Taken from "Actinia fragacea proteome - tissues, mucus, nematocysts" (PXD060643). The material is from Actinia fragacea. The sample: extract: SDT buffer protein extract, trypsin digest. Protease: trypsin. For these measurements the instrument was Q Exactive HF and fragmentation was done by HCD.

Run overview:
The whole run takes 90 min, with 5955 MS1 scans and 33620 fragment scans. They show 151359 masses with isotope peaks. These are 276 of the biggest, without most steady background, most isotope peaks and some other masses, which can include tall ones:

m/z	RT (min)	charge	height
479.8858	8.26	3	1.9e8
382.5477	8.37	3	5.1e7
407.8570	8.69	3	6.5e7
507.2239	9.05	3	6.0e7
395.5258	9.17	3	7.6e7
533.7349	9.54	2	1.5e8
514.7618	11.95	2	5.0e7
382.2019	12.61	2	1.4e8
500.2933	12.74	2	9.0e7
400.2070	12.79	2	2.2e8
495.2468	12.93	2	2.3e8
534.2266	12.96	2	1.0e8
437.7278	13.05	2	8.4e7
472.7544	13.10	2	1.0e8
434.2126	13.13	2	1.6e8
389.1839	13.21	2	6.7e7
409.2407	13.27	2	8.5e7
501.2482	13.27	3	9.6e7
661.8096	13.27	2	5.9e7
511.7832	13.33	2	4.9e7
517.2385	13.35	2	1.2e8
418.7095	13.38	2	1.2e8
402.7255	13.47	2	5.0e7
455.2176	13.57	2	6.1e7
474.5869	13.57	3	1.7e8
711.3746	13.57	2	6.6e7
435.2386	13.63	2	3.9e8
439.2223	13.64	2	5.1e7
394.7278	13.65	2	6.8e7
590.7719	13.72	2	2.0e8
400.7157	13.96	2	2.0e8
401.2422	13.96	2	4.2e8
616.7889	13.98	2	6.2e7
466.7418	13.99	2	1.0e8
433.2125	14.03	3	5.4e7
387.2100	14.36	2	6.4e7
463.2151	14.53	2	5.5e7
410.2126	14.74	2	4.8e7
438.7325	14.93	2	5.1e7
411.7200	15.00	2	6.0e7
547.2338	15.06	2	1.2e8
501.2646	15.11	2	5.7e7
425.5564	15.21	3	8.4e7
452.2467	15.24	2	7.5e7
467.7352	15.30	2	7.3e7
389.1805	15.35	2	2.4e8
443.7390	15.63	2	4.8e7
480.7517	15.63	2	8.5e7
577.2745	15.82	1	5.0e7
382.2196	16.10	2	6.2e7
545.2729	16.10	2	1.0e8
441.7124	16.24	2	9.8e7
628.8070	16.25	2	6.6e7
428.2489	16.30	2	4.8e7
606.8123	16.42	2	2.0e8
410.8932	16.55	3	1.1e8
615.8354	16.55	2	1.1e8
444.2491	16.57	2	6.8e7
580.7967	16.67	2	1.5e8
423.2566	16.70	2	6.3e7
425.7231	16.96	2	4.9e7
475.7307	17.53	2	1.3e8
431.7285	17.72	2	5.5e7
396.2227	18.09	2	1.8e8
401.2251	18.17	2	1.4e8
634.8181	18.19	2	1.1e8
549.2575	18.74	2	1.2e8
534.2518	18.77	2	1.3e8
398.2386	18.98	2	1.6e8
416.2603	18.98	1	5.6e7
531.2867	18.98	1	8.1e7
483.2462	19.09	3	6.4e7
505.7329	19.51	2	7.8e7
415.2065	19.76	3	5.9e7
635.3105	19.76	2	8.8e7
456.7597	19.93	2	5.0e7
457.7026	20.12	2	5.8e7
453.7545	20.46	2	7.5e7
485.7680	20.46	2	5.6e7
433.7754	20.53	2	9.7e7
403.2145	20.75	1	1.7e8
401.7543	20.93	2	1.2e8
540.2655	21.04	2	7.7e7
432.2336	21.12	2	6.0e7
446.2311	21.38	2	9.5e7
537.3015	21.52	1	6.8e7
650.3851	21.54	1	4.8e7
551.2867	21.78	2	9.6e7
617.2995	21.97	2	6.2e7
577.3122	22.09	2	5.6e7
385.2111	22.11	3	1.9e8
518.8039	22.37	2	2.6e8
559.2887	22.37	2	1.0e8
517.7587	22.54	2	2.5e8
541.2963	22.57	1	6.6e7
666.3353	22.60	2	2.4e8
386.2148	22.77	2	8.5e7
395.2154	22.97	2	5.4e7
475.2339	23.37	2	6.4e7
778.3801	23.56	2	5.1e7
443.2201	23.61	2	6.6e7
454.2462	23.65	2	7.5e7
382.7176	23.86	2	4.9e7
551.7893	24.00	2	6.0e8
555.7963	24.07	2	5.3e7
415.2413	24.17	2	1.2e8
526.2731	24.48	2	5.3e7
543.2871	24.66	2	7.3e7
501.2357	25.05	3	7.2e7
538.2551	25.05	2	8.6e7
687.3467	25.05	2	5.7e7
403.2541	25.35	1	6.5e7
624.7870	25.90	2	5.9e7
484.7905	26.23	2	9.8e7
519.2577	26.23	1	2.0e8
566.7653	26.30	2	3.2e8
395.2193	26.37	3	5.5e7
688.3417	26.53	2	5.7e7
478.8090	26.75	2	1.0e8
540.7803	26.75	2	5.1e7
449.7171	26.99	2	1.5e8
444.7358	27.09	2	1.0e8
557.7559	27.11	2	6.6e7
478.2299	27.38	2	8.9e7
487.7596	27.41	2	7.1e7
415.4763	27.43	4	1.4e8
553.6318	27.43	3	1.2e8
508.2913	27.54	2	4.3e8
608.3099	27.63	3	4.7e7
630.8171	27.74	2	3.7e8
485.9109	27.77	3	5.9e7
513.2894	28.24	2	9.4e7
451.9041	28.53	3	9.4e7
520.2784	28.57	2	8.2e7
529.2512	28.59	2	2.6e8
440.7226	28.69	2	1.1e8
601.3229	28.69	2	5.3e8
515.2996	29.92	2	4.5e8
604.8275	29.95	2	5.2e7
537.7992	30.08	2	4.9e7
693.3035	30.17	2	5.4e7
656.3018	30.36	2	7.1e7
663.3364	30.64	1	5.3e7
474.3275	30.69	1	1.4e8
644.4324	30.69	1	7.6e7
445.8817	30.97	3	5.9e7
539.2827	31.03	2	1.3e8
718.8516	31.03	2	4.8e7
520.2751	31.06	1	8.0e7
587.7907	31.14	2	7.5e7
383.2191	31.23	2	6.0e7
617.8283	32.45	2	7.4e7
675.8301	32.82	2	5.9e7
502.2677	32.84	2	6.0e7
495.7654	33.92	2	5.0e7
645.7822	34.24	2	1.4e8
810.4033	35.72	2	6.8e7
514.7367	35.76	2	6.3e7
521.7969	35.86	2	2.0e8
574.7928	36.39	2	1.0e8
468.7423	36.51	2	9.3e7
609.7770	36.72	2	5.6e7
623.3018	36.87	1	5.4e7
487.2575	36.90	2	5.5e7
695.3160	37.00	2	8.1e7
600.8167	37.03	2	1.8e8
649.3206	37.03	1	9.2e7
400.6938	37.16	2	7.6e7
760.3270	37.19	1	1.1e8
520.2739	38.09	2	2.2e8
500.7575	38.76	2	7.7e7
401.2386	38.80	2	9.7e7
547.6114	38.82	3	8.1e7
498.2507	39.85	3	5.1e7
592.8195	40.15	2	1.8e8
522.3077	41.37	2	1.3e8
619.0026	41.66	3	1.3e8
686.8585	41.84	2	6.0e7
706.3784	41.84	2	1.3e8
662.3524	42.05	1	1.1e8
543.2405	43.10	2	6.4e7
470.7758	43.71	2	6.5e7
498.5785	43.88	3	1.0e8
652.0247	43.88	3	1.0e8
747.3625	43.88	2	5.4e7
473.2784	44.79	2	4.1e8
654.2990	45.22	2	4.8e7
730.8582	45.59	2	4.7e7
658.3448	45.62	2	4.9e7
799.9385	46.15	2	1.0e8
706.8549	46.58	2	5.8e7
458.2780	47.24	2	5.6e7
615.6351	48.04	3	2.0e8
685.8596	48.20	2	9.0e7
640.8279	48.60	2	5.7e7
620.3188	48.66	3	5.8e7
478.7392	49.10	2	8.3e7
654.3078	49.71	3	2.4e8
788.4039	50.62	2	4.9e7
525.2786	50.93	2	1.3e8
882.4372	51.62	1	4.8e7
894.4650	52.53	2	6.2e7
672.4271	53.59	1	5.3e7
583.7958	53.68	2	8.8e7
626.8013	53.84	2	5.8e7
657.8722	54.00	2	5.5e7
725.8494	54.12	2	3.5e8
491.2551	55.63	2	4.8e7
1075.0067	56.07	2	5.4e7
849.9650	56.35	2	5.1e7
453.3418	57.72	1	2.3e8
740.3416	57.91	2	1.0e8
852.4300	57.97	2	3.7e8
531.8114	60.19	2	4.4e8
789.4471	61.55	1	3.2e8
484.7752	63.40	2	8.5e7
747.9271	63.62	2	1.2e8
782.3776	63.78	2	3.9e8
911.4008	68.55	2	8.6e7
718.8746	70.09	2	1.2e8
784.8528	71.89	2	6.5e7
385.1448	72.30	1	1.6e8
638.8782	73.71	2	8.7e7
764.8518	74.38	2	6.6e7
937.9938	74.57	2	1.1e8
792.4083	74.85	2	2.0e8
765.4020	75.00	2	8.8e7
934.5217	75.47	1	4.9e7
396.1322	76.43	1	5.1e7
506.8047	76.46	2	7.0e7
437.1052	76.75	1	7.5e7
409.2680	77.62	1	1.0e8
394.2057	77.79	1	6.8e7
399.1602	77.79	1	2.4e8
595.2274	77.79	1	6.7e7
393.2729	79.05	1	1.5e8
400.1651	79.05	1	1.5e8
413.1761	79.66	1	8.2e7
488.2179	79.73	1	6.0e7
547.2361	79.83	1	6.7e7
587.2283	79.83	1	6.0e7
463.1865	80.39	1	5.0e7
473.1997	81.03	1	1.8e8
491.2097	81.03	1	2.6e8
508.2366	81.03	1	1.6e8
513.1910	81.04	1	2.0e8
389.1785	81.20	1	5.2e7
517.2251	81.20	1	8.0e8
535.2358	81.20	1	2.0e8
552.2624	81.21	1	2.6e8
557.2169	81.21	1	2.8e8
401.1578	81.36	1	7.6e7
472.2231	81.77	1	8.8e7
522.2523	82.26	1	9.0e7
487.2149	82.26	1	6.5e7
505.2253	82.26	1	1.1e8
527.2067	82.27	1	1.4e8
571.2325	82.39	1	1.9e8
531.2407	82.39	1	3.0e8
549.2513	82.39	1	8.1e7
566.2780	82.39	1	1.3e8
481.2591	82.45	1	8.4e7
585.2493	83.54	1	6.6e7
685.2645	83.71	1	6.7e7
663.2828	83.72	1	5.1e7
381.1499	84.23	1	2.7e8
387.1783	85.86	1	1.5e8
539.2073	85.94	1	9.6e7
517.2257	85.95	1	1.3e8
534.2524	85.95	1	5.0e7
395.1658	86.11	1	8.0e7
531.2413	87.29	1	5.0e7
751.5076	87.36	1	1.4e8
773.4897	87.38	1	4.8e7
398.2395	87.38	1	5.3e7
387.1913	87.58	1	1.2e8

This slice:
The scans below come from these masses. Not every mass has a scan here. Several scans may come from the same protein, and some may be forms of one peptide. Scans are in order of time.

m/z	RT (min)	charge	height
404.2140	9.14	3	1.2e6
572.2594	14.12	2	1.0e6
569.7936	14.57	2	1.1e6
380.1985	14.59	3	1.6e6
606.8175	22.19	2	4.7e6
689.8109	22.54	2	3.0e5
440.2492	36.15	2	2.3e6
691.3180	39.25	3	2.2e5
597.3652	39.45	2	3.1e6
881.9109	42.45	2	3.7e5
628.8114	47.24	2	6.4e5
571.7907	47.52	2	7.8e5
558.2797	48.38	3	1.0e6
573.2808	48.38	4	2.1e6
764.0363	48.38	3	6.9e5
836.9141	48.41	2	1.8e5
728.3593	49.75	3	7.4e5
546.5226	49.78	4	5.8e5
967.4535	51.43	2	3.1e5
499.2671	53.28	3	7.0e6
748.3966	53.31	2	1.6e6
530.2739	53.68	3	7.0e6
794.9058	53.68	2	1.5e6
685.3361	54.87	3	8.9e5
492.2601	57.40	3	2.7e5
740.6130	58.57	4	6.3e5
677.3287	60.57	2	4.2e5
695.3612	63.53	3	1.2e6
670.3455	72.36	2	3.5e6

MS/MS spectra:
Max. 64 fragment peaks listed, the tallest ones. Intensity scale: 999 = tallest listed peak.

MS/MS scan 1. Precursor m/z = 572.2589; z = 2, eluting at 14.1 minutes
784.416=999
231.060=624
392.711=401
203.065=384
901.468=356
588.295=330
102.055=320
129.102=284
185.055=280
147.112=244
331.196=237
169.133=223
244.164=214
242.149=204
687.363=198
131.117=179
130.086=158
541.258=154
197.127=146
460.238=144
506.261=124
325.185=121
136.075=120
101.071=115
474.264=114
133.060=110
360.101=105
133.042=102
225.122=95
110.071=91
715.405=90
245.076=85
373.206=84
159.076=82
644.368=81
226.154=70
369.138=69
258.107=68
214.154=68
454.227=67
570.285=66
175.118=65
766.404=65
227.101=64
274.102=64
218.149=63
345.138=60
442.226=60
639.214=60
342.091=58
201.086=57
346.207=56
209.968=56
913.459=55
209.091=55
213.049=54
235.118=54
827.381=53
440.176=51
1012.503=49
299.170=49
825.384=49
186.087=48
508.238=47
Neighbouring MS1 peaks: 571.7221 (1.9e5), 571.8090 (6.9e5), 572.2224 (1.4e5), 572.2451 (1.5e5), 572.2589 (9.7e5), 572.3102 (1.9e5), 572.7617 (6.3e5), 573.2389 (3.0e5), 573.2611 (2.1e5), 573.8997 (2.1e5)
Marked peaks:
147.112  y_1 +K
244.164  y_2 +P
331.196  y_3 +S
460.238  y_4 +E
588.295  y_5 +Q
687.363  y_6 +V
784.416  y_7 +P
392.711  y_7²⁺
913.459  y_8 +E
231.060  b_2 +DD
360.101  b_3 +E
129.102  y_1-H2O
130.086  y_1-NH3
226.154  y_2-H2O
442.226  y_4-H2O
570.285  y_5-H2O
766.404  y_7-H2O
213.049  b_2-H2O
342.091  b_3-H2O
203.065  a_2
169.133  int. PV-CO
197.127  int. PV
209.091  int. EP-H2O
227.101  int. EP
245.076  int. DE
258.107  int. QE
325.185  int. PVQ
345.138  int. QES
454.227  int. EPVQ
541.258  int. PVQES
101.071  immonium Q
102.055  immonium E
First choice: DDEPVQESPK
ID confidence: very strong
Close rivals: -
Protein: Ras GTPase-activating protein-binding protein 1-like (LOC116297612, A0A6P8I1S4, Actinia tenebrosa)

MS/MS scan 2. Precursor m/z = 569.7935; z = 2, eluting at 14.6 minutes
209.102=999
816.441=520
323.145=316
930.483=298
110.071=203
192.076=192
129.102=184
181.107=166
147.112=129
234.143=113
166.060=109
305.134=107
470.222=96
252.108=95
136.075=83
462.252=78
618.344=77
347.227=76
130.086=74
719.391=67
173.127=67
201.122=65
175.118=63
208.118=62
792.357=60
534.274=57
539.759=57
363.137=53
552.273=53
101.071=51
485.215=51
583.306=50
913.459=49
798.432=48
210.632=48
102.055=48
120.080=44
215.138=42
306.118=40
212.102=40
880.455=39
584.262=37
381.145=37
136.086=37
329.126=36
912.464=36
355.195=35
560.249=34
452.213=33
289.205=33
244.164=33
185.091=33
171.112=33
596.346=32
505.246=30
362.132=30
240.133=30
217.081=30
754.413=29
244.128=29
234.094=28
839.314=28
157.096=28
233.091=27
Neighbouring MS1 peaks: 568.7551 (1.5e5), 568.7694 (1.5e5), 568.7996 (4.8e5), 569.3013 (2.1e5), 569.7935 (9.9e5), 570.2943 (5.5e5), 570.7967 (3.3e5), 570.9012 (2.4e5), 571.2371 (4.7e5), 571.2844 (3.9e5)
Marked peaks:
147.112  y_1 +K
234.143  y_2 +S
347.227  y_3 +L
462.252  y_4 +D
618.344  y_6 +GV
719.391  y_7 +T
816.441  y_8 +P
930.483  y_9 +N
534.274  y_10²⁺ +H
209.102  b_2 +AH
323.145  b_3 +N
792.357  b_8
129.102  y_1-H2O
130.086  y_1-NH3
798.432  y_8-H2O
913.459  y_9-NH3
305.134  b_3-H2O
306.118  b_3-NH3
560.249  b_6-H2O
181.107  a_2
157.096  int. GV
173.127  int. LS-CO
201.122  int. LS
212.102  int. NP
252.108  int. HN
355.195  int. PTGV
470.222  int. PTGVD
583.306  int. PTGVDL
110.071  immonium H
First choice: AHNPTGVDLSK
ID confidence: very strong
Close rivals: -
Protein: Aspartate aminotransferase (LOC116291719, A0A6P8HQA5, Actinia tenebrosa)

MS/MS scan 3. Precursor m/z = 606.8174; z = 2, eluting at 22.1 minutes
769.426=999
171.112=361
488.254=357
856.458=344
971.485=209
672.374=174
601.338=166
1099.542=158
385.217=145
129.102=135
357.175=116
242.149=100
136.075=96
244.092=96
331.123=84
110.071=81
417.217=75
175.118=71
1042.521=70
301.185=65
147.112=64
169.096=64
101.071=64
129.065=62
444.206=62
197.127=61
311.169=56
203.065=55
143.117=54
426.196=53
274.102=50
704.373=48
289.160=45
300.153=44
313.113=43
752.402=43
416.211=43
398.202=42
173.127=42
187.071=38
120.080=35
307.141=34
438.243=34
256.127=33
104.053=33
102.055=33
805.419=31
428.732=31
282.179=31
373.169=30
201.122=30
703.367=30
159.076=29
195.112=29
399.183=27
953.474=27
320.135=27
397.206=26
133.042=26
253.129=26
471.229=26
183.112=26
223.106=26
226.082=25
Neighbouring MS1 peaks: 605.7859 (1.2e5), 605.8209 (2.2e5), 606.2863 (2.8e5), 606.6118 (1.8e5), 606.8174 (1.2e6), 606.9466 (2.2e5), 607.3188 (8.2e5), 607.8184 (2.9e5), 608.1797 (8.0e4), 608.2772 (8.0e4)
Marked peaks:
175.118  y_1 +R
289.160  y_2 +N
417.217  y_3 +Q
488.254  y_4 +A
601.338  y_5 +I
672.374  y_6 +A
769.426  y_7 +P
385.217  y_7²⁺
856.458  y_8 +S
428.732  y_8²⁺
971.485  y_9 +D
1042.521  y_10 +A
1099.542  y_11 +G
171.112  b_2 +LG
242.149  b_3 +A
357.175  b_4 +D
444.206  b_5 +S
471.229  y_4-NH3
752.402  y_7-NH3
953.474  y_9-H2O
426.196  b_5-H2O
143.117  a_2
416.211  a_5
129.065  int. GA
159.076  int. AD-CO
169.096  int. PA
187.071  int. AD
203.065  int. DS
244.092  int. GAD
256.127  int. SPA
274.102  int. ADS
282.179  int. PAI
331.123  int. GADS
101.071  immonium Q
First choice: LGADSPAIAQNR
ID confidence: very strong
Close rivals: -
Protein: Aspartate aminotransferase (LOC116291719, A0A6P8HQA5, Actinia tenebrosa)

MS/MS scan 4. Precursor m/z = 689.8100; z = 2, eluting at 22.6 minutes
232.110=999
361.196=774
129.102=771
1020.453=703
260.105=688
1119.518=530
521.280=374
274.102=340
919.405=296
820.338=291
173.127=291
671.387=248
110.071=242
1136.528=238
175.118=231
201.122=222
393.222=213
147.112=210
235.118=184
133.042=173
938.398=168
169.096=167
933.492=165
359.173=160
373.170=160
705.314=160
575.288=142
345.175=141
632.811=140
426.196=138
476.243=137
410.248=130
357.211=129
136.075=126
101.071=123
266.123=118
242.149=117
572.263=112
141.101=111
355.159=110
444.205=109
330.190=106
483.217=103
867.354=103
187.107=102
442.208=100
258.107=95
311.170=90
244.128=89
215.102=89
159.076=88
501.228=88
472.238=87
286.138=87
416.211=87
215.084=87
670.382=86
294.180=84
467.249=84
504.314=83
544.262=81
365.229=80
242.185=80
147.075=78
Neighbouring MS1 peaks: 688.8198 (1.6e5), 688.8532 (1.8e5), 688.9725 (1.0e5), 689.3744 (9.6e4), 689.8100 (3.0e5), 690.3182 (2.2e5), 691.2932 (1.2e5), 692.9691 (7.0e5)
Marked peaks:
175.118  y_1 +R
476.243  y_4 +TAE
705.314  y_6 +ND
820.338  y_7 +D
919.405  y_8 +V
1020.453  y_9 +T
1119.518  y_10 +V
260.105  b_2 +C(cam)V
359.173  b_3 +V
442.208  b_4-H2O
133.042  a_1
232.110  a_2
First choice: C(cam)VVTVDNDTAER
ID confidence: strong
Close rivals: -
Protein: Aspartate aminotransferase (LOC116291719, A0A6P8HQA5, Actinia tenebrosa)

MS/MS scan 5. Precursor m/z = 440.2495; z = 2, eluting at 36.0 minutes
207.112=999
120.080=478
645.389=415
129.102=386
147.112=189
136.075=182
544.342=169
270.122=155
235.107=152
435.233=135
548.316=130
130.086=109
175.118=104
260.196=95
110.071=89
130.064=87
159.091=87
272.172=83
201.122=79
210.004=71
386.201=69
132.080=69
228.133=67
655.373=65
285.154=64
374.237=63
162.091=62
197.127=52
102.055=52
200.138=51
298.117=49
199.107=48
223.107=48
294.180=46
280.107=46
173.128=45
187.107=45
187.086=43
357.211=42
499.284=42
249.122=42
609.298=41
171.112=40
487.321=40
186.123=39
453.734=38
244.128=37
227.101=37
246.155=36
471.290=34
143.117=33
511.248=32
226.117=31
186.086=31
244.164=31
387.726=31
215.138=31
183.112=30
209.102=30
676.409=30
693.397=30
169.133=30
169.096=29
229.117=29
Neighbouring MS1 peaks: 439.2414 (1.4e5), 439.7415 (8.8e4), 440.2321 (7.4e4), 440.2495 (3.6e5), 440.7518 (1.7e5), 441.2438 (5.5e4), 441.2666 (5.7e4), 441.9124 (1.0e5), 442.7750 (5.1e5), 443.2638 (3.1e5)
Marked peaks:
147.112  y_1 +K
260.196  y_2 +L
374.237  y_3 +N
487.321  y_4 +L
244.164  y_4²⁺
544.342  y_5 +G
645.389  y_6 +T
235.107  b_2 +SF
129.102  y_1-H2O
130.086  y_1-NH3
357.211  y_3-NH3
387.726  y_7-H2O²⁺
207.112  a_2
143.117  int. GL-CO
171.112  int. GL
200.138  int. LN-CO
228.133  int. LN
249.122  int. FT
285.154  int. GLN
386.201  int. TGLN
120.080  immonium F
First choice: SFTGLNLK
ID confidence: very strong
Close rivals: -
Protein: Aspartate aminotransferase (LOC116291719, A0A6P8HQA5, Actinia tenebrosa)

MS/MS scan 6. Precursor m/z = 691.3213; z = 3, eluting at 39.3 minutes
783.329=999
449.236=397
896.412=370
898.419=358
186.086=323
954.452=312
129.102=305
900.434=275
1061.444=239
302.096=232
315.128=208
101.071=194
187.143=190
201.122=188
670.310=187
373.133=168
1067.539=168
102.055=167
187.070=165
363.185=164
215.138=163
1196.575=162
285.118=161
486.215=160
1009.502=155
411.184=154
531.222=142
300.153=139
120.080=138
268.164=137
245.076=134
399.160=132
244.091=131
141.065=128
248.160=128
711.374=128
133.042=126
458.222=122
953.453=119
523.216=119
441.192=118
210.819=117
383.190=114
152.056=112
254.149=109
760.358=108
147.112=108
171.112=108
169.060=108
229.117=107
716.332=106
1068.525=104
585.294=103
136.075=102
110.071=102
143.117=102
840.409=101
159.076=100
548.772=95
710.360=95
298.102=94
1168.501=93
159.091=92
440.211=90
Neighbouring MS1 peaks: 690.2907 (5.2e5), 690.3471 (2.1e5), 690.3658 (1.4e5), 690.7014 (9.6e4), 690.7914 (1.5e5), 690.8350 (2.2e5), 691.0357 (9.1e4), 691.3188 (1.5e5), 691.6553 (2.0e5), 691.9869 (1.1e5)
Marked peaks:
285.118  y_2 +HE
399.160  y_3 +N
670.310  y_6 +GTL
898.419  y_8 +LD
1068.525  y_10 +GI
1196.575  y_11 +Q
585.294  b_5
716.332  b_6 +M
1061.444  b_9 +C(cam)QG
531.222  b_9²⁺
440.211  b_4-NH3
101.071  immonium Q
102.055  immonium E
110.071  immonium H
133.042  immonium C(cam)
First choice: KAEQQMC(cam)QGILDGTLNHE
ID confidence: very strong
Close rivals: -
Protein: Aspartate aminotransferase (LOC116291719, A0A6P8HQA5, Actinia tenebrosa)

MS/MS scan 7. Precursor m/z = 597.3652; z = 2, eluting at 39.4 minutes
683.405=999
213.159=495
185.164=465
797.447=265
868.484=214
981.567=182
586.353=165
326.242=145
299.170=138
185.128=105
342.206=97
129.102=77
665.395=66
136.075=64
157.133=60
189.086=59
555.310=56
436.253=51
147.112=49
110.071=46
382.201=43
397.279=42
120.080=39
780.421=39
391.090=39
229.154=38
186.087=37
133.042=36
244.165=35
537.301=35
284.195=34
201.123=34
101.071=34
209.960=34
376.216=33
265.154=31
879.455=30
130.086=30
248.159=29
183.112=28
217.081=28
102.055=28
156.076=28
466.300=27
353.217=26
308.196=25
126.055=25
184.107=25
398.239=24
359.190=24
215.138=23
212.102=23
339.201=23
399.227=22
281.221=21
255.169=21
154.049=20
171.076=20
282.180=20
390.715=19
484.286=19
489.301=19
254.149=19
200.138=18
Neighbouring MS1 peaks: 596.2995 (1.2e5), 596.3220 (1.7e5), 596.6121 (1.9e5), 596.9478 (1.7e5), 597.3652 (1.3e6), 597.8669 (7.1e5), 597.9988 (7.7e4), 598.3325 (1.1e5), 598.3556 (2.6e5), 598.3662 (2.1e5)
Marked peaks:
147.112  y_1 +K
248.159  y_2 +T
376.216  y_3 +Q
489.301  y_4 +L
586.353  y_5 +P
683.405  y_6 +P
342.206  y_6²⁺
797.447  y_7 +N
399.227  y_7²⁺
868.484  y_8 +A
981.567  y_9 +L
213.159  b_2 +LV
326.242  b_3 +L
397.279  b_4 +A
129.102  y_1-H2O
130.086  y_1-NH3
359.190  y_3-NH3
665.395  y_6-H2O
780.421  y_7-NH3
390.715  y_7-NH3²⁺
185.164  a_2
157.133  int. LA-CO
184.107  int. NP-CO
185.128  int. LA
186.087  int. AN
212.102  int. NP
284.195  int. VLA
299.170  int. LAN
308.196  int. PPL
339.201  int. PLQ
398.239  int. VLAN
436.253  int. PPLQ
537.301  int. PPLQT
101.071  immonium Q
First choice: LVLANPPLQTK
ID confidence: very strong
Close rivals: -
Protein: Actin-related protein 2/3 complex subunit 5 (LOC116303499, A0A6P8IPW5, Actinia tenebrosa)

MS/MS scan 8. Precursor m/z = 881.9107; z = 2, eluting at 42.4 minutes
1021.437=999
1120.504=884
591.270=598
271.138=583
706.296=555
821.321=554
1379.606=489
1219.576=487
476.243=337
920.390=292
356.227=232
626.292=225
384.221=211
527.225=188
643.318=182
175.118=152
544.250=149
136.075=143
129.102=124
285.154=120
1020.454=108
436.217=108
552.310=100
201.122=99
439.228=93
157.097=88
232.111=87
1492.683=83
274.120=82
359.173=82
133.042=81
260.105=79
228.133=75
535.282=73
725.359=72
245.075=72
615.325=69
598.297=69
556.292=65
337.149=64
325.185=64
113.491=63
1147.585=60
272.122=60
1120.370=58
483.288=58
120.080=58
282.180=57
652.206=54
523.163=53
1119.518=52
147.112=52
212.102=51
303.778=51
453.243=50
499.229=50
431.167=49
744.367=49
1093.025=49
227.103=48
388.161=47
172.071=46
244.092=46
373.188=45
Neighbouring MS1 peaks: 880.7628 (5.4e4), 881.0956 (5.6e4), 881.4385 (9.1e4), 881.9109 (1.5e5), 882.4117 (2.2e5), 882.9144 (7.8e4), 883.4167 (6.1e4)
Marked peaks:
175.118  y_1 +R
476.243  y_4 +TAE
591.270  y_5 +D
706.296  y_6 +N(deam)
821.321  y_7 +D
920.390  y_8 +V
1021.437  y_9 +T
1120.504  y_10 +V
1219.576  y_11 +V
1379.606  y_12 +C(cam)
1492.683  y_13 +L
157.097  b_2 +VG
271.138  b_3 +N
384.221  b_4 +L
544.250  b_5 +C(cam)
643.318  b_6 +V
527.225  b_5-NH3
626.292  b_6-NH3
725.359  b_7-NH3
129.102  a_2
356.227  a_4
615.325  a_6
172.071  int. GN
201.122  int. VT
228.133  int. NL
232.111  int. C(cam)V-CO
260.105  int. C(cam)V
274.120  int. LC(cam)
285.154  int. GNL
359.173  int. C(cam)VV
373.188  int. LC(cam)V
388.161  int. NLC(cam)
133.042  immonium C(cam)
First choice: VGNLC(cam)VVTVDN(deam)DTAER
ID confidence: very strong
Close rivals: -
Protein: Aspartate aminotransferase (LOC116291719, A0A6P8HQA5, Actinia tenebrosa)

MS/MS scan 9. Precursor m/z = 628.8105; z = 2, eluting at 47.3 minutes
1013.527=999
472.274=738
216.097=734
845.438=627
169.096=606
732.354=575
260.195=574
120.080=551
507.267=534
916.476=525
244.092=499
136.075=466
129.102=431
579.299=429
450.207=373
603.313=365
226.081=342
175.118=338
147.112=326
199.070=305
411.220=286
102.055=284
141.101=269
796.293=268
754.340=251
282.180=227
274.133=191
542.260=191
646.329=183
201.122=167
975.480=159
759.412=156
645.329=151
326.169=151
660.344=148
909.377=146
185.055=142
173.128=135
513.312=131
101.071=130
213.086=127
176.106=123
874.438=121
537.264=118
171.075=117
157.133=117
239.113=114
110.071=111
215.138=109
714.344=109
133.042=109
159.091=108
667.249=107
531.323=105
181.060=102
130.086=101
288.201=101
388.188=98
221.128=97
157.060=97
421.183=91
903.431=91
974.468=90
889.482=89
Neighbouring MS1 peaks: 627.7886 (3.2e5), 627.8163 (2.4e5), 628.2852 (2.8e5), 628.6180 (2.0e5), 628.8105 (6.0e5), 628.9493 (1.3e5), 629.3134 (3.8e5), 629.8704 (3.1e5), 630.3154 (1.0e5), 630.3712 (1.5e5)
Marked peaks:
147.112  y_1 +K
260.195  y_2 +L
472.274  y_4 +PD
603.313  y_5 +M
732.354  y_6 +E
845.438  y_7 +I
916.476  y_8 +A
1013.527  y_9 +P
507.267  y_9²⁺
244.092  b_2 +NE
129.102  y_1-H2O
130.086  y_1-NH3
714.344  y_6-H2O
226.081  b_2-H2O
216.097  a_2
141.101  int. PA-CO
169.096  int. PA
213.086  int. PD
282.180  int. PAI
326.169  int. PDL
411.220  int. EPAI
542.260  int. PAIEM
102.055  immonium E
First choice: NEPAIEMPDLK
ID confidence: very strong
Close rivals: -
Protein: Ras GTPase-activating protein-binding protein 1-like (LOC116297612, A0A6P8I1S4, Actinia tenebrosa)

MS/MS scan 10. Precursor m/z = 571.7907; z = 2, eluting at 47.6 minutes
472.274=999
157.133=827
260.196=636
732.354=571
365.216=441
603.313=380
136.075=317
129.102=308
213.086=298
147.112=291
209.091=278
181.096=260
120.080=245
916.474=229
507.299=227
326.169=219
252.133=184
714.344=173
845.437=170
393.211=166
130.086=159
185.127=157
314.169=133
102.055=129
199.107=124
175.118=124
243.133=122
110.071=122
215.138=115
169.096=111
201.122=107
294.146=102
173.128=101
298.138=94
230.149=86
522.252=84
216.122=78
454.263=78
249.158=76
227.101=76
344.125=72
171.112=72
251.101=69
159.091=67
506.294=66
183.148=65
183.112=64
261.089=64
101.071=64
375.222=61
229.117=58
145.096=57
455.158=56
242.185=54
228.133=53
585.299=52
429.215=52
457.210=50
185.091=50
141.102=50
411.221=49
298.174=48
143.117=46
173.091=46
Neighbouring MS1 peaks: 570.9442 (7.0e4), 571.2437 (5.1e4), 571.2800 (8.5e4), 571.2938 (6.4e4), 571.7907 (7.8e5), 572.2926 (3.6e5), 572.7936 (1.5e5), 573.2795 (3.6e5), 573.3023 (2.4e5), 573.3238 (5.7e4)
Against scan 9, this peptide measures about 114.04 Da lighter. Recurring here: that scan's y_1, y_2, y_4, y_5, y_6, y_7 and y_8.
Marked peaks:
147.112  y_1 +K
260.196  y_2 +L
375.222  y_3 +D
472.274  y_4 +P
603.313  y_5 +M
732.354  y_6 +E
845.437  y_7 +I
916.474  y_8 +A
227.101  b_2 +EP
298.138  b_3 +A
411.221  b_4 +I
129.102  y_1-H2O
130.086  y_1-NH3
242.185  y_2-H2O
454.263  y_4-H2O
585.299  y_5-H2O
714.344  y_6-H2O
209.091  b_2-H2O
393.211  b_4-H2O
522.252  b_5-H2O
102.055  a_1
199.107  a_2
141.102  int. PA-CO
157.133  int. AI-CO
169.096  int. PA
185.091  int. PD-CO
185.127  int. AI
201.122  int. DL-CO
213.086  int. PD
215.138  int. IE-CO
229.117  int. DL
243.133  int. IE
261.089  int. EM
314.169  int. AIE
326.169  int. PDL
344.125  int. MPD
457.210  int. MPDL
First choice: EPAIEMPDLK
ID confidence: very strong
Close rivals: -
Protein: Ras GTPase-activating protein-binding protein 1-like (LOC116297612, A0A6P8I1S4, Actinia tenebrosa)

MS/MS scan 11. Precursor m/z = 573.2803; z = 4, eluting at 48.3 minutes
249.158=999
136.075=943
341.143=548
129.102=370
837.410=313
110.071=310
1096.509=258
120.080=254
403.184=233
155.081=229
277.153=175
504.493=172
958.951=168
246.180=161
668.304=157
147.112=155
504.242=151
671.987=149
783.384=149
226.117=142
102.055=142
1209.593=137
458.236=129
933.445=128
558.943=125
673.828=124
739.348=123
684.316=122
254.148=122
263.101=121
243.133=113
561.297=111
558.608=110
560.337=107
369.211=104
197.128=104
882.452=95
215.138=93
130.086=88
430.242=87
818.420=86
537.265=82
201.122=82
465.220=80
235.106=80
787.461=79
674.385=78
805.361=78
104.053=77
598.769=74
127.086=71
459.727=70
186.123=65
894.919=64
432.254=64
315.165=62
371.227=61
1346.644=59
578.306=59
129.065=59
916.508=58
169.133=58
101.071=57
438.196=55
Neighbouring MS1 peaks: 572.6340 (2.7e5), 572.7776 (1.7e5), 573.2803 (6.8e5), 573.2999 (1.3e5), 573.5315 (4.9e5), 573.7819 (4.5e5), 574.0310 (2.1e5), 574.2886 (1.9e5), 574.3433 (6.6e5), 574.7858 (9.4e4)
Marked peaks:
147.112  y_1 +K
246.180  y_2 +V
560.337  y_5 +GKE
818.420  y_7 +EE
933.445  y_8 +D
1096.509  y_9 +Y
1209.593  y_10 +L
1346.644  y_11 +H
673.828  y_11²⁺
739.348  y_12²⁺ +M
837.410  y_14²⁺ +PV
558.608  y_14³⁺
894.919  y_15²⁺ +D
958.951  y_17²⁺ +GA
671.987  y_18³⁺ +P
504.242  y_18⁴⁺
277.153  b_2 +YI
129.102  y_1-H2O
130.086  y_1-NH3
249.158  a_2
101.071  int. GA-CO
127.086  int. PG-CO
129.065  int. GA
155.081  int. PG
169.133  int. PV-CO
186.123  int. GK
197.128  int. PV
226.117  int. PGA
315.165  int. EGK
341.143  int. PGAD
438.196  int. PGADP
537.265  int. PGADPV
578.306  int. PVMHL
102.055  immonium E
104.053  immonium M
110.071  immonium H
136.075  immonium Y
504.493  y_18⁴⁺ M+1
558.943  y_14³⁺ M+1
First choice: YIPGADPVMHLYDEEGKEVK
ID confidence: very strong
Close rivals: -
Protein: Glutamic acid-rich protein-like (LOC116308865, A0A6P8J654, Actinia tenebrosa)

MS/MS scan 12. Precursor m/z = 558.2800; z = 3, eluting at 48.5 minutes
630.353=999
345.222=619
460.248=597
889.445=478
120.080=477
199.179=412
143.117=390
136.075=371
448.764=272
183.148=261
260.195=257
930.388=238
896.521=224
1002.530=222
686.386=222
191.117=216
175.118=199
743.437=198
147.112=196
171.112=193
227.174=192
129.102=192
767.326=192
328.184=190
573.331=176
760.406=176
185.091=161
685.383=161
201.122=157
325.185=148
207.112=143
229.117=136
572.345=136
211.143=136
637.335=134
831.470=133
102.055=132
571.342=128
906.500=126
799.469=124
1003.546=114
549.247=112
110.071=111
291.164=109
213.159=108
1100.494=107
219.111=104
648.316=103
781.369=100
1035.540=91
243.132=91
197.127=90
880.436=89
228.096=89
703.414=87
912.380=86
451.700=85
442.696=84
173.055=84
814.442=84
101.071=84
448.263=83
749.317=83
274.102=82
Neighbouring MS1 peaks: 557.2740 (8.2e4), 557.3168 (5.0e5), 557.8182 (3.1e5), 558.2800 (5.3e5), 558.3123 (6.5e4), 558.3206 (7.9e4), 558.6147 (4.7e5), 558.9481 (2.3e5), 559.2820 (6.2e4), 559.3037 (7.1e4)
Marked peaks:
175.118  y_1 +R
345.222  y_3 +GL
460.248  y_4 +D
573.331  y_5 +I
630.353  y_6 +G
743.437  y_7 +L
906.500  y_8 +Y
1035.540  y_9 +E
173.055  b_2 +DG
274.102  b_3 +T
767.326  b_7
930.388  b_8 +Y
1100.494  b_10 +LG
749.317  b_7-H2O
912.380  b_8-H2O
102.055  immonium E
110.071  immonium H
136.075  immonium Y
First choice: DGTLNHEYLGIDGLR
ID confidence: very strong
Close rivals: -
Protein: Aspartate aminotransferase (LOC116291719, A0A6P8HQA5, Actinia tenebrosa)

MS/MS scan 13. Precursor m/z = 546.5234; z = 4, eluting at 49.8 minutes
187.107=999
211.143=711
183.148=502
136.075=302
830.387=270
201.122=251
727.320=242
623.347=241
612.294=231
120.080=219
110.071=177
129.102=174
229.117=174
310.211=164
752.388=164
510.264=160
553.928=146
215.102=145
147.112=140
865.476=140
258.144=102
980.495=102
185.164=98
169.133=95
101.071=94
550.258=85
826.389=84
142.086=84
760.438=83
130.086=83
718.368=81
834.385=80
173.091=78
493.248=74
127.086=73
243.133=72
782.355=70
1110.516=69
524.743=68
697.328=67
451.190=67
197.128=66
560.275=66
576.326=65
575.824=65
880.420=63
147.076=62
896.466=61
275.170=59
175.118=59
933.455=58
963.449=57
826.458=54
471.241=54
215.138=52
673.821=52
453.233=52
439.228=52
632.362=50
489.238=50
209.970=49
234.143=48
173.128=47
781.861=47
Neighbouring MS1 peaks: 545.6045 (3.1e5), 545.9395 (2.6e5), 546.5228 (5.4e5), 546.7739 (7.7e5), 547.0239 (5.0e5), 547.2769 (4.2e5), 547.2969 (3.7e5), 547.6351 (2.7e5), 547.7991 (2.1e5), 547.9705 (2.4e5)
Marked peaks:
147.112  y_1 +K
275.170  y_2 +Q
612.294  y_5 +SSY
727.320  y_6 +N(deam)
826.389  y_7 +V
963.449  y_8 +H
1110.516  y_9 +F
673.821  y_11²⁺ +HV
781.861  y_13²⁺ +TD
830.387  y_14²⁺ +P
553.928  y_14³⁺
215.102  b_2 +DV
453.233  b_12³⁺
129.102  y_1-H2O
130.086  y_1-NH3
258.144  y_2-NH3
187.107  a_2
169.133  int. VP-CO
183.148  int. PL-CO
197.128  int. VP
211.143  int. PL
310.211  int. VPL
451.190  int. PTDH
550.258  int. PTDHV
697.328  int. PTDHVF
101.071  immonium Q
110.071  immonium H
120.080  immonium F
136.075  immonium Y
First choice: DVPLVPTDHVFHVN(deam)SSYQK
ID confidence: very strong
Close rivals: -
Protein: Aspartate aminotransferase (LOC116291719, A0A6P8HQA5, Actinia tenebrosa)

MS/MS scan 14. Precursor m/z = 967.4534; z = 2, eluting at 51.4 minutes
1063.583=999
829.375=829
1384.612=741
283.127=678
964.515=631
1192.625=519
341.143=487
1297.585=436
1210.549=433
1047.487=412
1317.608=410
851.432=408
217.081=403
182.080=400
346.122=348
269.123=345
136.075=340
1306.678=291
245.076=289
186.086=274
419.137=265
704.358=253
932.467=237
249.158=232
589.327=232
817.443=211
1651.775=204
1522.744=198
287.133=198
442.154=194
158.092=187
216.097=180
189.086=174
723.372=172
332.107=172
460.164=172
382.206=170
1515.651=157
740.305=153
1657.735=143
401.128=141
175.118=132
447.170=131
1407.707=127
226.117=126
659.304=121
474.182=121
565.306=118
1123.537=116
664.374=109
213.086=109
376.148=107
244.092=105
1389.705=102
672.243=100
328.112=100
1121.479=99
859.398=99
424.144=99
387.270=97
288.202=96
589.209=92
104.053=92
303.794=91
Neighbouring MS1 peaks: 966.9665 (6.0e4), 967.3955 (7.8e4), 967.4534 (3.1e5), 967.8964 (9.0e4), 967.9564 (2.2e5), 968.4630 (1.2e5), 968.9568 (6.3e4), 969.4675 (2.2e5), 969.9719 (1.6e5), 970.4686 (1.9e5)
Marked peaks:
740.305  y_6
1121.479  y_9 +MHL
1317.608  y_11 +PV
659.304  y_11²⁺
1657.735  y_15
829.375  y_15²⁺
249.158  a_2
104.053  immonium M
136.075  immonium Y
First choice: YIPGADPVMHLYDEEGK
ID confidence: strong
Close rivals: -
Protein: Glutamic acid-rich protein-like (LOC116308865, A0A6P8J654, Actinia tenebrosa)

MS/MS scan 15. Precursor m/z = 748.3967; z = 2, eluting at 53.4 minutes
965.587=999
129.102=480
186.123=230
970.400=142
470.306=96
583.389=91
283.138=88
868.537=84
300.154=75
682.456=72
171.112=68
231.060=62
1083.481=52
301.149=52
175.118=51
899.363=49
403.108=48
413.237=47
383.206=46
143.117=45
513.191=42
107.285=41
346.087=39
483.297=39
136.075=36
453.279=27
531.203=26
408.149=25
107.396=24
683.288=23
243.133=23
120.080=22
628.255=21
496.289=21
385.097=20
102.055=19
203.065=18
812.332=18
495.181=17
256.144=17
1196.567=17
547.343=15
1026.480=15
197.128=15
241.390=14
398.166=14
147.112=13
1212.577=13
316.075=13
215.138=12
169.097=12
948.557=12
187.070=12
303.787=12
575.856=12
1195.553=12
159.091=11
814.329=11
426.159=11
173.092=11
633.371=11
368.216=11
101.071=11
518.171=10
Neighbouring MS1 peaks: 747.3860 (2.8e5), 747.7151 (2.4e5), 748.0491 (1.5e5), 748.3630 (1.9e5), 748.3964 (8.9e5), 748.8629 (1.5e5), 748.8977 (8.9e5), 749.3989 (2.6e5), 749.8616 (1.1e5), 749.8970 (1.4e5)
Marked peaks:
175.118  y_1 +R
470.306  y_4 +PVV
583.389  y_5 +L
682.456  y_6 +V
868.537  y_7 +W
965.587  y_8 +P
483.297  y_8²⁺
547.343  y_9²⁺ +K
575.856  y_10²⁺ +G
633.371  y_11²⁺ +D
231.060  b_2 +DD
346.087  b_3 +D
403.108  b_4 +G
531.203  b_5 +K
628.255  b_6 +P
814.329  b_7 +W
1026.480  b_9 +VL
453.279  y_4-NH3
948.557  y_8-NH3
385.097  b_4-H2O
513.191  b_5-H2O
203.065  a_2
186.123  int. GK
197.128  int. PV
301.149  int. DGK
383.206  int. PWV
496.289  int. PWVL
159.091  immonium W
First choice: DDDGKPWVLPVVR
ID confidence: very strong
Close rivals: -
Protein: Aspartate aminotransferase (LOC116291719, A0A6P8HQA5, Actinia tenebrosa)

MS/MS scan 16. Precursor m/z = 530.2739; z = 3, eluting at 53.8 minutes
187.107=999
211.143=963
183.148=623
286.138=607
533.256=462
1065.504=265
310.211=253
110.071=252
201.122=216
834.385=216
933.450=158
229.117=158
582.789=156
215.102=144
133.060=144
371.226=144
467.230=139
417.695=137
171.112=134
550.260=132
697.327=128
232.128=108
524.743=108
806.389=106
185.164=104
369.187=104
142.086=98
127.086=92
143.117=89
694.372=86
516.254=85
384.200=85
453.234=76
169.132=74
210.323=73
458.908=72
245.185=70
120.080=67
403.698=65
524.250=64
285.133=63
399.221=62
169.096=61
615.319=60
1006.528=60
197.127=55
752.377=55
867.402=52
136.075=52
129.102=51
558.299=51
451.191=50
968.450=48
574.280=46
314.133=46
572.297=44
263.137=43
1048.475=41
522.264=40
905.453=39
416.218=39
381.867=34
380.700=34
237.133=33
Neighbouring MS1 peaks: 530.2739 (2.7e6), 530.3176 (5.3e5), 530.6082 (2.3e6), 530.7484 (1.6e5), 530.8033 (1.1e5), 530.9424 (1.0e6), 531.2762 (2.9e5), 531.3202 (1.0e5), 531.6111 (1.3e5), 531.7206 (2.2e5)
Compared with scan 13, this peptide measures about 594.26 Da lighter. Recurring here: scan 13's b_2. Moved by the same mass, divided by the ion's charge: scan 13's y_6 to 133.060 (y_1 here), y_7 to 232.128 (y_2 here), y_8 to 369.187 (y_3 here), y_9 to 516.254 (y_4 here), y_14²⁺ to 533.256 (y_9²⁺ here).
Marked peaks:
133.060  y_1 +N
232.128  y_2 +V
369.187  y_3 +H
516.254  y_4 +F
615.319  y_5 +V
752.377  y_6 +H
867.402  y_7 +D
968.450  y_8 +T
1065.504  y_9 +P
533.256  y_9²⁺
582.789  y_10²⁺ +V
458.908  y_12³⁺ +PL
215.102  b_2 +DV
1048.475  y_9-NH3
524.250  y_9-H2O²⁺
524.743  y_9-NH3²⁺
574.280  y_10-NH3²⁺
187.107  a_2
310.211  int. VPL
314.133  int. PTD
384.200  int. HVF
451.191  int. PTDH
550.260  int. PTDHV
697.327  int. PTDHVF
110.071  immonium H
120.080  immonium F
First choice: DVPLVPTDHVFHVN
ID confidence: very strong
Close rivals: -
Protein: Aspartate aminotransferase (LOC116291719, A0A6P8HQA5, Actinia tenebrosa)

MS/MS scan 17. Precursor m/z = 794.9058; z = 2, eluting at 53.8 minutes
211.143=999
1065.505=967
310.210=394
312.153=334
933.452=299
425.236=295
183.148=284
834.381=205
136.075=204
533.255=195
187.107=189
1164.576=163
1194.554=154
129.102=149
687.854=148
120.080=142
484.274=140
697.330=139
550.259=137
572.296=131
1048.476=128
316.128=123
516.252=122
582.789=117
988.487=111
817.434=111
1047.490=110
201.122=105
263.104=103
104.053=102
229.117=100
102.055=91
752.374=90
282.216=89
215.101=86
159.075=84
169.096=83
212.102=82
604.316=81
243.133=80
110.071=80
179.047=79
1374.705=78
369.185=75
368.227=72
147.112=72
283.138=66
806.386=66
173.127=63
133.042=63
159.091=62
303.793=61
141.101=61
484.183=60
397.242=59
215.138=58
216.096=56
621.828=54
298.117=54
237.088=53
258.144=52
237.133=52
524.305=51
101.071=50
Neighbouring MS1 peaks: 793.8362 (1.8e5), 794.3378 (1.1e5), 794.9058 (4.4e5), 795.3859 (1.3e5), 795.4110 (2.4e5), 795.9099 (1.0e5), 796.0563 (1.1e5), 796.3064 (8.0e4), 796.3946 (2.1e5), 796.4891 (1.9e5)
The same neutral mass as scan 16, at another charge and at about the same time. Recurring here: that scan's b_2, y_3, y_4, y_6, y_9, y_9²⁺ and y_10²⁺.
Marked peaks:
369.185  y_3 +HVN
516.252  y_4 +F
752.374  y_6 +HV
1065.505  y_9 +PTD
533.255  y_9²⁺
1164.576  y_10 +V
582.789  y_10²⁺
1374.705  y_12 +PL
687.854  y_12²⁺
215.101  b_2 +DV
312.153  b_3 +P
425.236  b_4 +L
524.305  b_5 +V
1047.490  y_9-H2O
1048.476  y_9-NH3
187.107  a_2
397.242  a_4
310.210  int. VPL
550.259  int. PTDHV
110.071  immonium H
120.080  immonium F
First choice: DVPLVPTDHVFHVN
ID confidence: very strong
Close rivals: -
Protein: Aspartate aminotransferase (LOC116291719, A0A6P8HQA5, Actinia tenebrosa)

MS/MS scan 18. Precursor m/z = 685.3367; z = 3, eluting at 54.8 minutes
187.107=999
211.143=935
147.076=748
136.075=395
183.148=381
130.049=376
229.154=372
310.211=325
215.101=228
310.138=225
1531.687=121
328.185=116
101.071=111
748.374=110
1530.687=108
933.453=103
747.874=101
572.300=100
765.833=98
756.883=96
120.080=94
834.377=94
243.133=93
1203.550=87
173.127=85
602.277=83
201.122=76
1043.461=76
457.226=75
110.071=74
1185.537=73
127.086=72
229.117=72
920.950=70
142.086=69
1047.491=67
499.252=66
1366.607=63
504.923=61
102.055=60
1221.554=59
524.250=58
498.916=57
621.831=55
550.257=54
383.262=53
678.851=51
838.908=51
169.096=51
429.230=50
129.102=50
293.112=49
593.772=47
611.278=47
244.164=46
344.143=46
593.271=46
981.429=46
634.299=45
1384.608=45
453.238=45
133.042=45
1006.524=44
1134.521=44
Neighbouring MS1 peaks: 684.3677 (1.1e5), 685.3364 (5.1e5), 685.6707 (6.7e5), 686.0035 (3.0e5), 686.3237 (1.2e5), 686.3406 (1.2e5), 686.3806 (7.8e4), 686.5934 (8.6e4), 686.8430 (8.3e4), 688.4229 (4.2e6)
Compared with scan 16, this peptide measures about 465.19 Da heavier. The peaks in common include scan 16's b_2. Shifted by that mass: that scan's y_3 to 834.377 (y_7 here), y_4 to 981.429 (y_8 here), y_9 to 1530.687 (y_13 here).
Marked peaks:
147.076  y_1 +Q
310.138  y_2 +Y
834.377  y_7
981.429  y_8 +F
1530.687  y_13
215.101  b_2 +DV
130.049  y_1-NH3
293.112  y_2-NH3
187.107  a_2
310.211  int. VPL
550.257  int. PTDHV
101.071  immonium Q
110.071  immonium H
120.080  immonium F
136.075  immonium Y
1531.687  y_13 M+1
First choice: DVPLVPTDHVFHVNSSYQ
ID confidence: strong
Close rivals: -
Protein: Aspartate aminotransferase (LOC116291719, A0A6P8HQA5, Actinia tenebrosa)

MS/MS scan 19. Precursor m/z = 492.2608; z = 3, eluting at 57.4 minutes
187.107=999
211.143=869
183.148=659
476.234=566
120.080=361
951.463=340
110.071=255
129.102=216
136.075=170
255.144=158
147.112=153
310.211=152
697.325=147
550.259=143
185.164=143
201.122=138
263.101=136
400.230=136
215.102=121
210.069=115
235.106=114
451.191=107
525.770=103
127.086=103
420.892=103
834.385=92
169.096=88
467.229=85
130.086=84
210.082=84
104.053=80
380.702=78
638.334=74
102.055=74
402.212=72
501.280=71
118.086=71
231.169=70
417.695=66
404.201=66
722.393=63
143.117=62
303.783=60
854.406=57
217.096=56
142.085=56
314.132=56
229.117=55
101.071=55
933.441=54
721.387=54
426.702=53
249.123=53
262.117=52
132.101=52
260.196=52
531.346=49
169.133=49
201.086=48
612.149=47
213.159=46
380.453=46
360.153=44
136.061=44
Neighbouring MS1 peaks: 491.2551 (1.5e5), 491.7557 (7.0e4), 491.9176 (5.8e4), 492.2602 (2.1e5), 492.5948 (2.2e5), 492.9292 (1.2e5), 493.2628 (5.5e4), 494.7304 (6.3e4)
Compared with scan 17, this peptide measures about 114.04 Da lighter. The peaks in common include scan 17's b_2. Moved by the same mass, divided by the ion's charge: that scan's y_3 to 255.144 (y_2 here), y_4 to 402.212 (y_3 here), y_6 to 638.334 (y_5 here), y_9 to 951.463 (y_8 here), y_9²⁺ to 476.234 (y_8²⁺ here).
Marked peaks:
118.086  y_1 +V
255.144  y_2 +H
402.212  y_3 +F
501.280  y_4 +V
638.334  y_5 +H
854.406  y_7 +TD
951.463  y_8 +P
476.234  y_8²⁺
525.770  y_9²⁺ +V
420.892  y_11³⁺ +PL
215.102  b_2 +DV
467.229  y_8-H2O²⁺
187.107  a_2
310.211  int. VPL
314.132  int. PTD
451.191  int. PTDH
550.259  int. PTDHV
697.325  int. PTDHVF
110.071  immonium H
120.080  immonium F
First choice: DVPLVPTDHVFHV
ID confidence: very strong
Close rivals: -
Protein: Aspartate aminotransferase (LOC116291719, A0A6P8HQA5, Actinia tenebrosa)

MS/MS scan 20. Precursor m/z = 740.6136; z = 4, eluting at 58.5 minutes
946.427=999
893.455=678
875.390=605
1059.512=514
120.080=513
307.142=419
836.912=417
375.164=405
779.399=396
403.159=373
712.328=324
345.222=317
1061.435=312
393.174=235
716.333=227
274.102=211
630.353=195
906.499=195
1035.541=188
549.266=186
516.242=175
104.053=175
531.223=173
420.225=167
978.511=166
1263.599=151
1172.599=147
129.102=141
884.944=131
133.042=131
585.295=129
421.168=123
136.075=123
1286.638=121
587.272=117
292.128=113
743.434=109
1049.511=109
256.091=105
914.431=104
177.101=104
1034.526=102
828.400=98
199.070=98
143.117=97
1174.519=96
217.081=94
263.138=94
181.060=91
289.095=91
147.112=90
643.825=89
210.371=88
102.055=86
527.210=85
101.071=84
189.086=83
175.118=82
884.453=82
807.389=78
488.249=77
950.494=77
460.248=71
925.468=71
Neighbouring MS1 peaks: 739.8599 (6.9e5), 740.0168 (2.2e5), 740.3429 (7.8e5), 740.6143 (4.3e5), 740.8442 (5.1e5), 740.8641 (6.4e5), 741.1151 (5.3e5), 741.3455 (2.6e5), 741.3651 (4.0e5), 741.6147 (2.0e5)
Relative to scan 6, this peptide measures about 887.48 Da heavier. Shared peaks include that scan's b_5, b_6, b_9 and b_9²⁺. Shifted by that mass: that scan's y_2 to 1172.599 (y_10 here), y_3 to 1286.638 (y_11 here).
Marked peaks:
175.118  y_1 +R
345.222  y_3 +GL
460.248  y_4 +D
630.353  y_6 +GI
743.434  y_7 +L
906.499  y_8 +Y
1035.541  y_9 +E
1172.599  y_10 +H
1286.638  y_11 +N
643.825  y_11²⁺
779.399  y_14²⁺ +GTL
836.912  y_15²⁺ +D
893.455  y_16²⁺ +L
978.511  y_18²⁺ +GI
585.295  b_5
716.333  b_6 +M
1061.435  b_9 +C(cam)QG
531.223  b_9²⁺
1174.519  b_10 +I
884.453  y_16-H2O²⁺
884.944  y_16-NH3²⁺
828.400  b_15-H2O²⁺
101.071  immonium Q
102.055  immonium E
104.053  immonium M
133.042  immonium C(cam)
136.075  immonium Y
First choice: KAEQQMC(cam)QGILDGTLNHEYLGIDGLR
ID confidence: very strong
Close rivals: -
Protein: Aspartate aminotransferase (LOC116291719, A0A6P8HQA5, Actinia tenebrosa)
Probably co-isolated: ESGFLAYYEIC(cam)K/2 at m/z 740.34, with y_1 147.112, b_2 217.081, b_3 274.102, y_2 307.142, y_3 420.225, b_4 421.168, y_4 549.266, y_5 712.328, y_6 875.390, y_7 946.427, y_8 1059.512, y_10 1263.599

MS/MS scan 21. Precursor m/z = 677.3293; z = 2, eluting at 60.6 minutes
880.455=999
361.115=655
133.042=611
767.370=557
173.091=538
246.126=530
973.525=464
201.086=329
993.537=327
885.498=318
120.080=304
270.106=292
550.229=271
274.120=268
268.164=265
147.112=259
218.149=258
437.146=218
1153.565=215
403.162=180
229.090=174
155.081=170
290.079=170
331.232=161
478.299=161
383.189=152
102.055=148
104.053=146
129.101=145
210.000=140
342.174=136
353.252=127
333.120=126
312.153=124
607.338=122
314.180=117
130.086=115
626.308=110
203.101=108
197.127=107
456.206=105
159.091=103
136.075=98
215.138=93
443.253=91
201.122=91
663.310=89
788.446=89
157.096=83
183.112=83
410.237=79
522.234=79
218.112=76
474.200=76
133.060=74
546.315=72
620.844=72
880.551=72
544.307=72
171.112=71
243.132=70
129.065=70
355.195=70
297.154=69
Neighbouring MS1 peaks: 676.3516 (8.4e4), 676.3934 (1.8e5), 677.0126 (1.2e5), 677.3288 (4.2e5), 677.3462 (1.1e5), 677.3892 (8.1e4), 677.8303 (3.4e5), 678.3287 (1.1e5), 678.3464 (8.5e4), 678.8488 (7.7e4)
Marked peaks:
147.112  y_1 +K
218.149  y_2 +A
331.232  y_3 +I
478.299  y_4 +F
607.338  y_5 +E
767.370  y_6 +C(cam)
880.455  y_7 +L
993.537  y_8 +I
1153.565  y_9 +C(cam)
201.086  b_2 +AE
361.115  b_3 +C(cam)
474.200  b_4 +I
129.101  y_1-H2O
130.086  y_1-NH3
201.122  y_2-NH3
173.091  a_2
333.120  a_3
246.126  int. C(cam)I-CO
274.120  int. C(cam)I
290.079  int. EC(cam)
403.162  int. EC(cam)I
437.146  int. C(cam)EF
550.229  int. LC(cam)EF
102.055  immonium E
120.080  immonium F
133.042  immonium C(cam)
First choice: AEC(cam)ILC(cam)EFIAK
ID confidence: very strong
Close rivals: -
Protein: Prosaposin-like (LOC116298099, A0A6P8I3B0, Actinia tenebrosa)

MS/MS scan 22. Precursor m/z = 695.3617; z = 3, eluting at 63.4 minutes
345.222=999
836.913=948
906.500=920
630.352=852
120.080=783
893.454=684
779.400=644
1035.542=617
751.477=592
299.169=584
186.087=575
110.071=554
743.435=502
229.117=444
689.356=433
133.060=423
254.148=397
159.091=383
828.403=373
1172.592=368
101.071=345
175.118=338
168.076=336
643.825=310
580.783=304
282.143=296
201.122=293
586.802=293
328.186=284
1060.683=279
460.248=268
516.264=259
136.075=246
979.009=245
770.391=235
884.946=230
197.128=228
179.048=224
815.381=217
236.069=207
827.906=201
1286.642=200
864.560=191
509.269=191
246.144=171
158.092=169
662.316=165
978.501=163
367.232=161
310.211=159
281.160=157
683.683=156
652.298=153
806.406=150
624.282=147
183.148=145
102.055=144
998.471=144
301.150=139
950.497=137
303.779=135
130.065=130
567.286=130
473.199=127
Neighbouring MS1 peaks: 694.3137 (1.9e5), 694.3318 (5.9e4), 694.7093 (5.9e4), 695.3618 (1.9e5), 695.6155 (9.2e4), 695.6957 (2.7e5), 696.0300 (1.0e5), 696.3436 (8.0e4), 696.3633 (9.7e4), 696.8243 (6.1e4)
Compared with scan 12, this peptide measures about 411.25 Da heavier. Shared peaks include scan 12's y_1, y_3, y_4, y_6, y_7, y_8 and y_9.
Marked peaks:
175.118  y_1 +R
345.222  y_3 +GL
460.248  y_4 +D
630.352  y_6 +GI
743.435  y_7 +L
906.500  y_8 +Y
1035.542  y_9 +E
1172.592  y_10 +H
586.802  y_10²⁺
1286.642  y_11 +N
643.825  y_11²⁺
779.400  y_14²⁺ +GTL
836.913  y_15²⁺ +D
893.454  y_16²⁺ +L
978.501  y_18²⁺ +GI
186.087  b_2 +QG
299.169  b_3 +I
770.391  y_14-H2O²⁺
827.906  y_15-H2O²⁺
828.403  y_15-NH3²⁺
884.946  y_16-NH3²⁺
168.076  b_2-H2O
281.160  b_3-H2O
282.143  b_3-NH3
509.269  b_5-H2O
516.264  b_10-H2O²⁺
580.783  b_11-H2O²⁺
662.316  b_12-H2O²⁺
101.071  a_1
158.092  a_2
689.356  precursor-H2O³⁺
201.122  int. LD-CO
229.117  int. LD
102.055  immonium E
110.071  immonium H
136.075  immonium Y
979.009  y_18²⁺ M+1
First choice: QGILDGTLNHEYLGIDGLR
ID confidence: very strong
Close rivals: -
Protein: Aspartate aminotransferase (LOC116291719, A0A6P8HQA5, Actinia tenebrosa)

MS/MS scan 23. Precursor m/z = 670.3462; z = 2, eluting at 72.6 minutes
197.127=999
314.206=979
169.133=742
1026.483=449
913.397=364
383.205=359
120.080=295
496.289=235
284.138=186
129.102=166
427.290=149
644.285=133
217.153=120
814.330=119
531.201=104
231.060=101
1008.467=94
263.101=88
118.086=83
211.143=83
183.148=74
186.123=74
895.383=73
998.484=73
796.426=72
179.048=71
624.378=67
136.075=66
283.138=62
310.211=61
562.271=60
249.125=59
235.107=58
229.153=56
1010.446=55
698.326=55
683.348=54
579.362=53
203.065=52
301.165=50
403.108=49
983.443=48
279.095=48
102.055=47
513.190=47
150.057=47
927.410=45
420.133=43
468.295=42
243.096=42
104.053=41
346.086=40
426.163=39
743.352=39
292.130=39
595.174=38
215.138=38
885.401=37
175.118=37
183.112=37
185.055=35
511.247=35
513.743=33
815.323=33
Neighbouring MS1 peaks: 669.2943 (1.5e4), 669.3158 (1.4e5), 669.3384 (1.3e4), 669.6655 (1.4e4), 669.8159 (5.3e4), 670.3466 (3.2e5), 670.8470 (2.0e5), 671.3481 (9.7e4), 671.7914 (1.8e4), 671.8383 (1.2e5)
Compared with scan 15, the neutral mass is about 156.10 Da lighter. Recurring here: that scan's b_2, b_3, b_4, b_5, b_7 and b_9. Shifted by that mass: scan 15's y_4 to 314.206 (y_3 here), y_5 to 427.290 (y_4 here).
Marked peaks:
118.086  y_1 +V
217.153  y_2 +V
314.206  y_3 +P
427.290  y_4 +L
231.060  b_2 +DD
346.086  b_3 +D
403.108  b_4 +G
531.201  b_5 +K
814.330  b_7 +PW
913.397  b_8 +V
1026.483  b_9 +L
513.743  b_9²⁺
562.271  b_10²⁺ +P
513.190  b_5-H2O
895.383  b_8-H2O
1008.467  b_9-H2O
203.065  a_2
885.401  a_8
998.484  a_9
310.211  int. VLP
383.205  int. PWV
496.289  int. PWVL
First choice: DDDGKPWVLPVV
ID confidence: very strong
Close rivals: -
Protein: Aspartate aminotransferase (LOC116291719, A0A6P8HQA5, Actinia tenebrosa)

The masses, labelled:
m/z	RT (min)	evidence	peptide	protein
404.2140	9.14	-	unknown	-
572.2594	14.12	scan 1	DDEPVQESPK	Ras GTPase-activating protein-binding protein 1-like (A0A6P8I1S4)
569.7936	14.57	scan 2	AHNPTGVDLSK	Aspartate aminotransferase (A0A6P8HQA5)
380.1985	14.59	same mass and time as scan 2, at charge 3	AHNPTGVDLSK	Aspartate aminotransferase (A0A6P8HQA5)
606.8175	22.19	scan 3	LGADSPAIAQNR	Aspartate aminotransferase (A0A6P8HQA5)
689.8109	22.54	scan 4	C(cam)VVTVDNDTAER	Aspartate aminotransferase (A0A6P8HQA5)
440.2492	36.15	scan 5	SFTGLNLK	Aspartate aminotransferase (A0A6P8HQA5)
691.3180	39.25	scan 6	KAEQQMC(cam)QGILDGTLNHE	Aspartate aminotransferase (A0A6P8HQA5)
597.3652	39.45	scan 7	LVLANPPLQTK	Actin-related protein 2/3 complex subunit 5 (A0A6P8IPW5)
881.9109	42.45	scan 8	VGNLC(cam)VVTVDN(deam)DTAER	Aspartate aminotransferase (A0A6P8HQA5)
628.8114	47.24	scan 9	NEPAIEMPDLK	Ras GTPase-activating protein-binding protein 1-like (A0A6P8I1S4)
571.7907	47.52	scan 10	EPAIEMPDLK	Ras GTPase-activating protein-binding protein 1-like (A0A6P8I1S4)
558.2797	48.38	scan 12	DGTLNHEYLGIDGLR	Aspartate aminotransferase (A0A6P8HQA5)
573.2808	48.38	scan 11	YIPGADPVMHLYDEEGKEVK	Glutamic acid-rich protein-like (A0A6P8J654)
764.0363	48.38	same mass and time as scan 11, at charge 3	YIPGADPVMHLYDEEGKEVK	Glutamic acid-rich protein-like (A0A6P8J654)
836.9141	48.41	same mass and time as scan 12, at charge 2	DGTLNHEYLGIDGLR	Aspartate aminotransferase (A0A6P8HQA5)
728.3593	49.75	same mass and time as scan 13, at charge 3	DVPLVPTDHVFHVN(deam)SSYQK	Aspartate aminotransferase (A0A6P8HQA5)
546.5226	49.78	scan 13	DVPLVPTDHVFHVN(deam)SSYQK	Aspartate aminotransferase (A0A6P8HQA5)
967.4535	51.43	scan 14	YIPGADPVMHLYDEEGK	Glutamic acid-rich protein-like (A0A6P8J654)
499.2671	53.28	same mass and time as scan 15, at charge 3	DDDGKPWVLPVVR	Aspartate aminotransferase (A0A6P8HQA5)
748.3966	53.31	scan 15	DDDGKPWVLPVVR	Aspartate aminotransferase (A0A6P8HQA5)
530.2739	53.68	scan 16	DVPLVPTDHVFHVN	Aspartate aminotransferase (A0A6P8HQA5)
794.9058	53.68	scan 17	DVPLVPTDHVFHVN	Aspartate aminotransferase (A0A6P8HQA5)
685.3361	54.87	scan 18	DVPLVPTDHVFHVNSSYQ	Aspartate aminotransferase (A0A6P8HQA5)
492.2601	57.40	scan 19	DVPLVPTDHVFHV	Aspartate aminotransferase (A0A6P8HQA5)
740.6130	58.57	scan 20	KAEQQMC(cam)QGILDGTLNHEYLGIDGLR	Aspartate aminotransferase (A0A6P8HQA5)
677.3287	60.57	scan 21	AEC(cam)ILC(cam)EFIAK	Prosaposin-like (A0A6P8I3B0)
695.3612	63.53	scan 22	QGILDGTLNHEYLGIDGLR	Aspartate aminotransferase (A0A6P8HQA5)
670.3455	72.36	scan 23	DDDGKPWVLPVV	Aspartate aminotransferase (A0A6P8HQA5)

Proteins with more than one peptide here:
- Scans 1, 9 and 10: 3 peptides of Ras GTPase-activating protein-binding protein 1-like (LOC116297612, A0A6P8I1S4, Actinia tenebrosa). These scans cover residues 239-249 and 279-288 of its 502 residues.
- Scans 2, 3, 4, 5, 6, 8, 12, 13, 15, 16, 17, 18, 19, 20, 22 and 23: 15 peptides of Aspartate aminotransferase (LOC116291719, A0A6P8HQA5, Actinia tenebrosa). These scans cover residues 10-28, 44-82, 93-104, 193-203, 268-283 and 362-369 of its 413 residues.
- Scans 11 and 14: 2 peptides of Glutamic acid-rich protein-like (LOC116308865, A0A6P8J654, Actinia tenebrosa). These scans cover residues 56-75 of its 157 residues.